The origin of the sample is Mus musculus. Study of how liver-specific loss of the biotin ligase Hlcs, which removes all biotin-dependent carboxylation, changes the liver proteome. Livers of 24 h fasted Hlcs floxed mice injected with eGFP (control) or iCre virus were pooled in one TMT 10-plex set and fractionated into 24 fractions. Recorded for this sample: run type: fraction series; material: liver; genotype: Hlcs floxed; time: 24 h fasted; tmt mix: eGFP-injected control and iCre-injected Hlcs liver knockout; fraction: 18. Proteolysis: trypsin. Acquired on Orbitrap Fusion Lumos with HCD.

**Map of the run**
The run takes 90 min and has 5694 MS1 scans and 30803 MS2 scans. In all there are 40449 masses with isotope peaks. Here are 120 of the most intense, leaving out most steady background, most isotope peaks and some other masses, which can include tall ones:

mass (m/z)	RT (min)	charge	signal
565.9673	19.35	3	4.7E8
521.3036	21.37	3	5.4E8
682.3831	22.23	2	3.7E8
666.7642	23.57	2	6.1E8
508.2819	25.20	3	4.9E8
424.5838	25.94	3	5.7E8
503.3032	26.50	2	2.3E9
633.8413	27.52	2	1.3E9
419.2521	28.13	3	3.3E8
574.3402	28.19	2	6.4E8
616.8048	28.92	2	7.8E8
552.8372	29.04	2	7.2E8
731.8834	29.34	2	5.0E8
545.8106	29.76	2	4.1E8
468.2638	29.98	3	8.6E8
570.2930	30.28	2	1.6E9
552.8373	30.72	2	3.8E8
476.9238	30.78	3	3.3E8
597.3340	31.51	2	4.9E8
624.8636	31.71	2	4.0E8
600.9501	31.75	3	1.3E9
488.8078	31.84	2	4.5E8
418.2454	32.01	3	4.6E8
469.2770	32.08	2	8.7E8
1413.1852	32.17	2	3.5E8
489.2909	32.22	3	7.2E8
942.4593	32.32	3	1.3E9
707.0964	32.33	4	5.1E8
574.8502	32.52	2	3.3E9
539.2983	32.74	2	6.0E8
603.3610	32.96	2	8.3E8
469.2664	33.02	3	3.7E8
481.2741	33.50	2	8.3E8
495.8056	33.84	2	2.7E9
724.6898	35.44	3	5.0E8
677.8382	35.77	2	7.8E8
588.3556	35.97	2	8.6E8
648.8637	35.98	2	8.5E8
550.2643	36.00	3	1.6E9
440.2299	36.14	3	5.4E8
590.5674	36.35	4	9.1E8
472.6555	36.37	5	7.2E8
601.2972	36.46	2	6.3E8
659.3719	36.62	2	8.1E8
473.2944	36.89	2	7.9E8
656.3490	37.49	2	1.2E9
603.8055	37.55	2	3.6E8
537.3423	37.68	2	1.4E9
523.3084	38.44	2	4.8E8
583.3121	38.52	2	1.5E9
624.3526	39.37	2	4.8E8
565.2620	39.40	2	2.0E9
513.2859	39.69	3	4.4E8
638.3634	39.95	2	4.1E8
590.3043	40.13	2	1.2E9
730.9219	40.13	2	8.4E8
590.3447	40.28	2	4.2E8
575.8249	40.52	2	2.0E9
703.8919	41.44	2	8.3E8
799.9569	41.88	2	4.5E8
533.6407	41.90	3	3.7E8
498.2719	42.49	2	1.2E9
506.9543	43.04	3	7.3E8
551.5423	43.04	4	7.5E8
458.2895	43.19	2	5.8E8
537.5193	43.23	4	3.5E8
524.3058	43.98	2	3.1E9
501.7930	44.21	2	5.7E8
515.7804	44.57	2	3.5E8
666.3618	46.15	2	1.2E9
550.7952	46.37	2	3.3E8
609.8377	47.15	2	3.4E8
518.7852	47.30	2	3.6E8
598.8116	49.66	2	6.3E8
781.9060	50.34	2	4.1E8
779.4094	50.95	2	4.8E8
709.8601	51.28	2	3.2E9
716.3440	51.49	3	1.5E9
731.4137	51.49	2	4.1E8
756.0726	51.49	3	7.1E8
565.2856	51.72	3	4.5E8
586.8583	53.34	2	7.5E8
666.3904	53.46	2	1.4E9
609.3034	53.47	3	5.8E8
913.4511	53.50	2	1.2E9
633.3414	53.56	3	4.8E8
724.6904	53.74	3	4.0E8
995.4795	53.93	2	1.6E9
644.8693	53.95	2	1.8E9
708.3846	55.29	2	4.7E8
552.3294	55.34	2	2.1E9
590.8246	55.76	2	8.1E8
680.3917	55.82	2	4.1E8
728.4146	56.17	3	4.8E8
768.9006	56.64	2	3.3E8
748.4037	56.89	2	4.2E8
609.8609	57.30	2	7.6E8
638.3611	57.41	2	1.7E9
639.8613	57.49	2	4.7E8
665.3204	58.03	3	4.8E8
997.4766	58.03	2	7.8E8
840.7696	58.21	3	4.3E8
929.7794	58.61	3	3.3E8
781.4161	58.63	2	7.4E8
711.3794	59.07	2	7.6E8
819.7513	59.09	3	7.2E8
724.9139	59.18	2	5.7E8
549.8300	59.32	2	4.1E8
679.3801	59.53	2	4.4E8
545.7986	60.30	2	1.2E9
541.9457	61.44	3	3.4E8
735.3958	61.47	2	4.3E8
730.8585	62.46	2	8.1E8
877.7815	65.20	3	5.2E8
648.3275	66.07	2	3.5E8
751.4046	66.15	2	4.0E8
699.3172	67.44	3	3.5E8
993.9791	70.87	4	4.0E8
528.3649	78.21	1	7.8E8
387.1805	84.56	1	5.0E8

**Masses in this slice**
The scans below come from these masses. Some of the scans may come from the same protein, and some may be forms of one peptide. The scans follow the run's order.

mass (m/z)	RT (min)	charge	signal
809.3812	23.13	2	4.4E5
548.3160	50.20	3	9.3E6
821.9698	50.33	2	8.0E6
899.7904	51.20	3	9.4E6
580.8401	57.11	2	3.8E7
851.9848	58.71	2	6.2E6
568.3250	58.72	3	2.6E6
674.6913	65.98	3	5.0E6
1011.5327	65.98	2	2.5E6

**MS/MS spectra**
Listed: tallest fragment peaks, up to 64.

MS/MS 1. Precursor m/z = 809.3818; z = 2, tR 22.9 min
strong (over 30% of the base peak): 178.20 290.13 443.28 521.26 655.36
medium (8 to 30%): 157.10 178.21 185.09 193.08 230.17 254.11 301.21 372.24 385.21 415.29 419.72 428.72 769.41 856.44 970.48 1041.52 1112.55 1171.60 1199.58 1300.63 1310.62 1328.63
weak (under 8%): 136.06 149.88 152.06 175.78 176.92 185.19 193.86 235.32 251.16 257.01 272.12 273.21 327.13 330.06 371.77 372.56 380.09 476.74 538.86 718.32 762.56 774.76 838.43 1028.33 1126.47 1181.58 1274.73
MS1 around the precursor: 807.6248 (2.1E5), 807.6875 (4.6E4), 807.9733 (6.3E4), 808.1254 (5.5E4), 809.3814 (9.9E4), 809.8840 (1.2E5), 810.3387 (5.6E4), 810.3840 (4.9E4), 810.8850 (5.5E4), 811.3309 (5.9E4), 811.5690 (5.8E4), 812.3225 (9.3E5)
Ion assignments: {"internal-PS-CO": 157.10, "internal-PS": 185.09, "y2": 193.08, "intact tag": 230.17, "y3-H2O": 272.12, "a1": 273.21, "y3": 290.13, "b1": 301.21, "internal-PDN": 327.13, "b2": 372.24, "a3": 415.29, "b3": 443.28, "b5": 655.36, "b6": 769.41, "b7-H2O": 838.43, "b7": 856.44, "b8": 970.48, "b9": 1041.52, "b10": 1112.55, "a11": 1171.60, "b11-H2O": 1181.58, "b11": 1199.58, "a12": 1300.63, "b12-H2O": 1310.62, "b12": 1328.63}
Sequences that fit:
- [+229.1629]-AAAPDNSNAASEPSS (very high, 99%)

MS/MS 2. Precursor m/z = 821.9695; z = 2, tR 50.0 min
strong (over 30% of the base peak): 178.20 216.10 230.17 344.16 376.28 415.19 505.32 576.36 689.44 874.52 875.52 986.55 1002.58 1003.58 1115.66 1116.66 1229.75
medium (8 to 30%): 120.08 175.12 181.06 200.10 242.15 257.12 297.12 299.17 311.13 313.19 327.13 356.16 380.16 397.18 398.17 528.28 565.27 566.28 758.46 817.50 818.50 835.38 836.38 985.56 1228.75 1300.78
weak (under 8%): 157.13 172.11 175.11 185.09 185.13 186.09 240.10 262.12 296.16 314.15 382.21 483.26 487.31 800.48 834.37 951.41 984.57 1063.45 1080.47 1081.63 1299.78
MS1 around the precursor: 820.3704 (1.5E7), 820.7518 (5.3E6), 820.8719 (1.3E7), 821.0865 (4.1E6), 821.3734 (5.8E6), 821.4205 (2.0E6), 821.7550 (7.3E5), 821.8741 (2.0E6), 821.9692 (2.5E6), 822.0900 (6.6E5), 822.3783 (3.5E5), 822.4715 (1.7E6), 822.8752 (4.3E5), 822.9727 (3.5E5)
Ion assignments: {"internal-AL-CO": 157.13, "internal-QA-CO": 172.11, "internal-AL": 185.13, "internal-QG": 186.09, "internal-QA": 200.10, "b2": 216.10, "intact tag": 230.17, "internal-LQ": 242.15, "internal-QQ": 257.12, "internal-LQG": 299.17, "internal-QAL": 313.19, "internal-QGQ": 314.15, "b3-NH3": 327.13, "b3": 344.16, "y1": 376.28, "b4-H2O": 397.18, "b4-NH3": 398.17, "b4": 415.19, "y2-H2O": 487.31, "y2": 505.32, "b5": 528.28, "y3": 576.36, "y4": 689.44, "y5-NH3": 800.48, "y5": 817.50, "y6": 874.52, "y6 13C": 875.52, "y7-H2O": 984.57, "y7-NH3": 985.56, "y7-NH3 13C": 986.55, "y7": 1002.58, "y8": 1115.66, "y9": 1228.75, "y10": 1299.78}
Sequences that fit:
- SQQALLQGQLAEK[+229.1629] (very high, 99%)

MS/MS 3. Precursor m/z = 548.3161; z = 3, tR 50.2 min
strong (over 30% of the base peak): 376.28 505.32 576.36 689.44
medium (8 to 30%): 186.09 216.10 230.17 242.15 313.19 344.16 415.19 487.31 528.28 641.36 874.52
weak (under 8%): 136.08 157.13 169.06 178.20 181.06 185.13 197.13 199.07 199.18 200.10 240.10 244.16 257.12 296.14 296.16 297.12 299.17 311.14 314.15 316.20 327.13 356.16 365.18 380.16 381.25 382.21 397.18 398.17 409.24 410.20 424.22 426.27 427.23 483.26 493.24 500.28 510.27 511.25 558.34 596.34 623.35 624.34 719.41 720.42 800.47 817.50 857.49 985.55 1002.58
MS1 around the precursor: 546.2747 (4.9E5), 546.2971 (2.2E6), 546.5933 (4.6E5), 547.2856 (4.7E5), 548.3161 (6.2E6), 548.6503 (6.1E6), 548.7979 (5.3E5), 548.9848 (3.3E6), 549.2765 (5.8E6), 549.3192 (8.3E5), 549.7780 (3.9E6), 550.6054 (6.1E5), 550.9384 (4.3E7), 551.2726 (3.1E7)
Same neutral mass as scan 2, in a different charge state and at about the same time. Shared peaks include scan 2's b5, y1, y2, y3, y4, y5, y6 and y7.
Ion assignments: {"internal-AL-CO": 157.13, "internal-AL": 185.13, "internal-QG": 186.09, "b2-NH3": 199.07, "internal-QA": 200.10, "b2": 216.10, "intact tag": 230.17, "internal-LQ": 242.15, "y2-H2O++": 244.16, "internal-QQ": 257.12, "internal-LQG": 299.17, "internal-QAL": 313.19, "internal-QGQ": 314.15, "b3-NH3": 327.13, "b3": 344.16, "y1": 376.28, "b4-H2O": 397.18, "b4-NH3": 398.17, "b4": 415.19, "internal-QALL": 426.27, "internal-LQGQ": 427.23, "y2-H2O": 487.31, "a5": 500.28, "y2": 505.32, "b5-H2O": 510.27, "b5-NH3": 511.25, "b5": 528.28, "y3-H2O": 558.34, "y3": 576.36, "b6-H2O": 623.35, "b6-NH3": 624.34, "b6": 641.36, "y4": 689.44, "y5-NH3": 800.47, "y5": 817.50, "y6-NH3": 857.49, "y6": 874.52, "y7-NH3": 985.55, "y7": 1002.58}
Sequences that fit:
- SQQALLQGQLAEK[+229.1629] (very high, 99%)

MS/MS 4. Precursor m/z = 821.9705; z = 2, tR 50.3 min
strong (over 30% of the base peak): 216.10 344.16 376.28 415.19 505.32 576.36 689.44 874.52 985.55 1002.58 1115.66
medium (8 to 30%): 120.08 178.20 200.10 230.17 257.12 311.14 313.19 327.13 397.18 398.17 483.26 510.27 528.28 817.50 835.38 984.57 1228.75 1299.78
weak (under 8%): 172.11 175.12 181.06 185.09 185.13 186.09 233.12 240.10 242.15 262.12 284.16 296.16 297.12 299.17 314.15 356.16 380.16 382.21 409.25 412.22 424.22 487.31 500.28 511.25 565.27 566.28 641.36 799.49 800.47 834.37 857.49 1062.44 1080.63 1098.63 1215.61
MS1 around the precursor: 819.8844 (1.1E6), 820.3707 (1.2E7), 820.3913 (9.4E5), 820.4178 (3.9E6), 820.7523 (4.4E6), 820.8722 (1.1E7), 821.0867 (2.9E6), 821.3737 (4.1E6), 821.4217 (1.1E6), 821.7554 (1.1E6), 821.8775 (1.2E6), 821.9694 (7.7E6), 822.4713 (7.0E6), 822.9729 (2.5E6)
Same neutral mass as scan 3, at another charge and at about the same time. Shared peaks include scan 3's b6, y1, y2, y3, y4, y5, y6 and y7.
Ion assignments: {"internal-QA-CO": 172.11, "internal-AL": 185.13, "internal-QG": 186.09, "internal-QA": 200.10, "b2": 216.10, "intact tag": 230.17, "internal-LQ": 242.15, "internal-QQ": 257.12, "internal-LQG": 299.17, "internal-QAL": 313.19, "internal-QGQ": 314.15, "b3-NH3": 327.13, "b3": 344.16, "y1": 376.28, "b4-H2O": 397.18, "b4-NH3": 398.17, "b4": 415.19, "y2-H2O": 487.31, "a5": 500.28, "y2": 505.32, "b5-H2O": 510.27, "b5-NH3": 511.25, "b5": 528.28, "y3": 576.36, "b6": 641.36, "y4": 689.44, "y5-H2O": 799.49, "y5-NH3": 800.47, "y5": 817.50, "y6-NH3": 857.49, "y6": 874.52, "y7-H2O": 984.57, "y7-NH3": 985.55, "y7": 1002.58, "y8-NH3": 1098.63, "y8": 1115.66, "y9": 1228.75, "y10": 1299.78}
Sequences that fit:
- SQQALLQGQLAEK[+229.1629] (very high, 99%)

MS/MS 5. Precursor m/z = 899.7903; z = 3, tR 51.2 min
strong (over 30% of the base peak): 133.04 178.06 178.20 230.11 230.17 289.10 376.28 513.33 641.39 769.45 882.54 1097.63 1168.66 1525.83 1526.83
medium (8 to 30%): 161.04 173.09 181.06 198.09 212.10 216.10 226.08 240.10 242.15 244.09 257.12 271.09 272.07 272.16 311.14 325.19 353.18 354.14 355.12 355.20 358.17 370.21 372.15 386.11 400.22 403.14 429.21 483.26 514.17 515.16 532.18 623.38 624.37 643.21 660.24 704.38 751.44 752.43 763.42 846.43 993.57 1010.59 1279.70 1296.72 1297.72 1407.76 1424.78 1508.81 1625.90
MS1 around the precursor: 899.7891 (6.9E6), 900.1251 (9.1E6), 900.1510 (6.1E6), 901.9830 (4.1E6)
Ion assignments: {"a1": 133.04, "internal-TA": 173.09, "internal-SQ-H2O": 198.09, "internal-QT-H2O": 212.10, "internal-SQ": 216.10, "internal-NE-H2O": 226.08, "internal-QT": 230.11, "intact tag": 230.17, "internal-QL": 242.15, "internal-NE": 244.09, "internal-QQ": 257.12, "b2-H2O": 271.09, "b2-NH3": 272.07, "internal-TAV": 272.16, "b2": 289.10, "internal-QNE-H2O": 354.14, "internal-TQQ": 358.17, "internal-QLQ": 370.21, "internal-QNE": 372.15, "y1": 376.28, "b3-NH3": 386.11, "internal-QTAV": 400.22, "b3": 403.14, "internal-TQQA": 429.21, "y2": 513.33, "b4-H2O": 514.17, "b4-NH3": 515.16, "b4": 532.18, "y3-H2O": 623.38, "y3-NH3": 624.37, "y3": 641.39, "b5-NH3": 643.21, "b5": 660.24, "y10-NH3++": 704.38, "y4-H2O": 751.44, "y4-NH3": 752.43, "y11++": 763.42, "y4": 769.45, "y5": 882.54, "y6-NH3": 993.57, "y6": 1010.59, "y7": 1097.63, "y8": 1168.66, "y9-NH3": 1279.70, "y9": 1296.72, "y9 13C": 1297.72, "y10-NH3": 1407.76, "y10": 1424.78, "y11-NH3": 1508.81, "y11": 1525.83, "y11 13C": 1526.83}
Sequences that fit:
- C[+57.0215]QNEQLQTAVTQQASQIQQHK[+229.1629] (very high, 99%)

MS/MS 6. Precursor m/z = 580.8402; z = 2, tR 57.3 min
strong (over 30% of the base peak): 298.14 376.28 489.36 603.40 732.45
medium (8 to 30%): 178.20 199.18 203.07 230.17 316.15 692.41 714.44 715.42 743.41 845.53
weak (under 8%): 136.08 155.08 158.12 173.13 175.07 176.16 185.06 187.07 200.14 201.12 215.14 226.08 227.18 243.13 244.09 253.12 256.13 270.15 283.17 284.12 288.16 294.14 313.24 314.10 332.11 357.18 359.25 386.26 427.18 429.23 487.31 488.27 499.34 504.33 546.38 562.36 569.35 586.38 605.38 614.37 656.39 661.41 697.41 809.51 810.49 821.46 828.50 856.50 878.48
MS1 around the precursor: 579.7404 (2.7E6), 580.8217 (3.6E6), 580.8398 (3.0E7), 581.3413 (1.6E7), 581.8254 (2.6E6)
Ion assignments: {"internal-SL-CO": 173.13, "a2": 175.07, "b2-H2O": 185.06, "internal-LI-CO": 199.18, "internal-SL": 201.12, "b2": 203.07, "internal-IE-CO": 215.14, "internal-EN-H2O": 226.08, "internal-LI": 227.18, "intact tag": 230.17, "internal-IE": 243.13, "internal-EN": 244.09, "a3": 288.16, "b3-H2O": 298.14, "b3": 316.15, "internal-IEN": 357.18, "y1-NH3": 359.25, "y1": 376.28, "b4": 429.23, "y2": 489.36, "y3-NH3": 586.38, "y3": 603.40, "y4-H2O": 714.44, "y4-NH3": 715.42, "y4": 732.45, "y5-NH3": 828.50, "y5": 845.53}
Sequences that fit:
- DSLIENLK[+229.1629] (very high, 99%)

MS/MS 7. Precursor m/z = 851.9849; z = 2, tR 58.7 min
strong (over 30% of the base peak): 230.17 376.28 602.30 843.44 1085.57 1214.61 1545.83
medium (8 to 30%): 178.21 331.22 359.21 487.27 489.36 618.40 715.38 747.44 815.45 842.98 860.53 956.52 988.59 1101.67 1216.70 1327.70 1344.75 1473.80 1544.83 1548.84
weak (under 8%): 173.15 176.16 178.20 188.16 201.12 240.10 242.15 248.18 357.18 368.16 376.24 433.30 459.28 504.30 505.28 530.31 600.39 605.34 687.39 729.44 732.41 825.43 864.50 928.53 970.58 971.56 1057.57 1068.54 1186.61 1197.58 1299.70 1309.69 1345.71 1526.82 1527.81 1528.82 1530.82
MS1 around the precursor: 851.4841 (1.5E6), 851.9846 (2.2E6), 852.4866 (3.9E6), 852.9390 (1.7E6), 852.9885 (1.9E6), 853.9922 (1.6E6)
Ion assignments: {"intact tag": 230.17, "internal-LQ": 242.15, "a1": 331.22, "internal-QDL": 357.18, "b1": 359.21, "y1": 376.28, "a2": 459.28, "b2": 487.27, "y2": 489.36, "y3-H2O": 600.39, "b3": 602.30, "y3": 618.40, "a4": 687.39, "b4": 715.38, "y4-H2O": 729.44, "y4": 747.44, "a5": 815.45, "b5-H2O": 825.43, "prec-H2O++": 842.98, "b5": 843.44, "y5": 860.53, "a6": 928.53, "b6": 956.52, "y6-H2O": 970.58, "y6-NH3": 971.56, "y6": 988.59, "a7": 1057.57, "b7-NH3": 1068.54, "b7": 1085.57, "y7": 1101.67, "a8": 1186.61, "b8-NH3": 1197.58, "b8": 1214.61, "y8": 1216.70, "a9": 1299.70, "b9-H2O": 1309.69, "b9": 1327.70, "y9": 1344.75}
Sequences that fit:
- [+229.1629]-EQDLQLEELK[+229.1629] (very high, 99%)

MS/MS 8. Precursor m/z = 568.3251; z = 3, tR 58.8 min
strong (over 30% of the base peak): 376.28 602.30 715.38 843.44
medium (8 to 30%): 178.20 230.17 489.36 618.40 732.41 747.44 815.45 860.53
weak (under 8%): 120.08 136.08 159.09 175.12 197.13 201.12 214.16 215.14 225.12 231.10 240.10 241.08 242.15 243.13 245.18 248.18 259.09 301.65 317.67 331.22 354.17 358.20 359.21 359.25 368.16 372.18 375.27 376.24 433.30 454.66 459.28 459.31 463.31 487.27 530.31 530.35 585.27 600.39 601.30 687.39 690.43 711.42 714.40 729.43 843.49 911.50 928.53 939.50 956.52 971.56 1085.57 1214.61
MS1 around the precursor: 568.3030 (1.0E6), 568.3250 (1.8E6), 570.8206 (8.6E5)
Same neutral mass as scan 7, in a different charge state and at about the same time. Recurring here: that scan's b6, b7, b8, y1, y2, y3, y4 and y5.
Ion assignments: {"internal-LQ-CO": 214.16, "internal-LE-CO": 215.14, "internal-LE-H2O": 225.12, "intact tag": 230.17, "internal-EE-CO": 231.10, "internal-EE-H2O": 241.08, "internal-LQ": 242.15, "internal-LE": 243.13, "y2++": 245.18, "internal-EE": 259.09, "a1": 331.22, "internal-LEE-H2O": 354.17, "b1": 359.21, "y1-NH3": 359.25, "internal-LEE": 372.18, "y1": 376.28, "a2": 459.28, "b2": 487.27, "y2": 489.36, "b3-NH3": 585.27, "y3-H2O": 600.39, "b3": 602.30, "y3": 618.40, "a4": 687.39, "b4": 715.38, "y4-H2O": 729.43, "y4": 747.44, "a5": 815.45, "b5": 843.44, "y5": 860.53, "a6": 928.53, "b6-NH3": 939.50, "b6": 956.52, "y6-NH3": 971.56, "b7": 1085.57, "b8": 1214.61}
Sequences that fit:
- [+229.1629]-EQDLQLEELK[+229.1629] (very high, 99%)

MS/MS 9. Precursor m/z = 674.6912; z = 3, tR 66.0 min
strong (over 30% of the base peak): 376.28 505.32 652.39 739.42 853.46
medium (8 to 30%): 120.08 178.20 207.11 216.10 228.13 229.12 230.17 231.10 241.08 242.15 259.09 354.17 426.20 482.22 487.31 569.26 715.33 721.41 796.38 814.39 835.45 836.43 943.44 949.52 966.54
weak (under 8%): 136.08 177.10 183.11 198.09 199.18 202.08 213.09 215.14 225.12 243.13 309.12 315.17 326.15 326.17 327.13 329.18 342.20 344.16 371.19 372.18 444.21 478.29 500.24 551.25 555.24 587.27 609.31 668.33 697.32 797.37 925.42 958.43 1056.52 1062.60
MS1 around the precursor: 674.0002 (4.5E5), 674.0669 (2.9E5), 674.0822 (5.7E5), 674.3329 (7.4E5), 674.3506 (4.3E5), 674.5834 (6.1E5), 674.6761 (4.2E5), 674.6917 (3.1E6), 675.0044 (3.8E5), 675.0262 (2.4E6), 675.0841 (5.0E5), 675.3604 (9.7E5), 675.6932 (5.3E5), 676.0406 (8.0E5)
Ion assignments: {"Imm-F": 120.08, "internal-QS-H2O": 198.09, "internal-NS": 202.08, "internal-EL-CO": 215.14, "internal-QS": 216.10, "internal-EL-H2O": 225.12, "internal-QV": 228.13, "internal-VE": 229.12, "intact tag": 230.17, "a2": 231.10, "b2-H2O": 241.08, "internal-LQ": 242.15, "internal-EL": 243.13, "b2": 259.09, "internal-SQV": 315.17, "internal-QSQ-H2O": 326.15, "internal-LQS": 329.18, "internal-VEL": 342.20, "internal-QSQ": 344.16, "b3-H2O": 354.17, "internal-ELQ": 371.19, "b3": 372.18, "y1": 376.28, "internal-SQVE": 444.21, "b4-H2O": 482.22, "y2-H2O": 487.31, "b4": 500.24, "y2": 505.32, "b5-H2O": 569.26, "b5": 587.27, "y3": 652.39, "b6-H2O": 697.32, "b6": 715.33, "y4-H2O": 721.41, "y4": 739.42, "b7-H2O": 796.38, "b7-NH3": 797.37, "b7": 814.39, "y5-H2O": 835.45, "y5-NH3": 836.43, "y5": 853.46, "b8-H2O": 925.42, "b8": 943.44, "y6-NH3": 949.52, "y6": 966.54, "b9": 1056.52, "y7-NH3": 1062.60}
Sequences that fit:
- EELQSQVELLNSFEK[+229.1629] (very high, 99%)

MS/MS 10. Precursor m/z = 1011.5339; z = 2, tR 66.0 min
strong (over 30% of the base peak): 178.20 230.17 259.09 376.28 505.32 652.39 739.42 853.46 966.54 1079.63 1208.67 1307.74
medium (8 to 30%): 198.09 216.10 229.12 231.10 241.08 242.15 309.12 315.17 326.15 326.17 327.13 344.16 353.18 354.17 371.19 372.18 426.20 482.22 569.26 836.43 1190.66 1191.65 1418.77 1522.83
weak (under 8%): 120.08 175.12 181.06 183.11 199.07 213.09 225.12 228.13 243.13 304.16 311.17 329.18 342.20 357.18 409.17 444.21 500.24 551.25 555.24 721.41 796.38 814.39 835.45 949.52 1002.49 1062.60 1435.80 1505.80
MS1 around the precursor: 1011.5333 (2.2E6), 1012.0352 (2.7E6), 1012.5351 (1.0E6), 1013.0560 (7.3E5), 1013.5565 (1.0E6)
Same neutral mass as scan 9, at another charge and at about the same time. Shared peaks include scan 9's b4, b7, y1, y2, y3, y4, y5 and y6.
Ion assignments: {"Imm-F": 120.08, "internal-QS-H2O": 198.09, "internal-QS": 216.10, "internal-EL-H2O": 225.12, "internal-QV": 228.13, "internal-VE": 229.12, "intact tag": 230.17, "a2": 231.10, "b2-H2O": 241.08, "internal-LQ": 242.15, "internal-EL": 243.13, "b2": 259.09, "internal-LQS-H2O": 311.17, "internal-SQV": 315.17, "internal-QSQ-H2O": 326.15, "internal-LQS": 329.18, "internal-VEL": 342.20, "internal-QSQ": 344.16, "internal-ELQ-H2O": 353.18, "b3-H2O": 354.17, "internal-QVE": 357.18, "internal-ELQ": 371.19, "b3": 372.18, "y1": 376.28, "internal-SQVE": 444.21, "b4-H2O": 482.22, "b4": 500.24, "y2": 505.32, "b5-H2O": 569.26, "y3": 652.39, "y4-H2O": 721.41, "y4": 739.42, "b7-H2O": 796.38, "b7": 814.39, "y5-H2O": 835.45, "y5-NH3": 836.43, "y5": 853.46, "y6-NH3": 949.52, "y6": 966.54, "y7-NH3": 1062.60, "y7": 1079.63, "y8-H2O": 1190.66, "y8-NH3": 1191.65, "y8": 1208.67, "y9": 1307.74, "y10-NH3": 1418.77, "y10": 1435.80, "y11-NH3": 1505.80, "y11": 1522.83}
Sequences that fit:
- EELQSQVELLNSFEK[+229.1629] (very high, 99%)

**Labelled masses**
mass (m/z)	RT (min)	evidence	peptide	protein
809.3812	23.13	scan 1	[+229.1629]-AAAPDNSNAASEPSS	Sephs2
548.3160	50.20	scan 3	SQQALLQGQLAEK[+229.1629]	Uso1
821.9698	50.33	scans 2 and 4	SQQALLQGQLAEK[+229.1629]	Uso1
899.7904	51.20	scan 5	C[+57.0215]QNEQLQTAVTQQASQIQQHK[+229.1629]	Uso1
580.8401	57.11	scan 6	DSLIENLK[+229.1629]	Uso1
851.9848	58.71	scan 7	[+229.1629]-EQDLQLEELK[+229.1629]	Uso1
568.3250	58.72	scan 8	[+229.1629]-EQDLQLEELK[+229.1629]	Uso1
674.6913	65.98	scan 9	EELQSQVELLNSFEK[+229.1629]	Tpp2
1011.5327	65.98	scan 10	EELQSQVELLNSFEK[+229.1629]	Tpp2

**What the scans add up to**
- Scans 2, 3, 4, 5, 6, 7 and 8: 4 peptides of General vesicular transport factor p115 (Uso1, Q9Z1Z0). These scans cover residues 661-670, 678-698 and 744-764 of its 959 residues.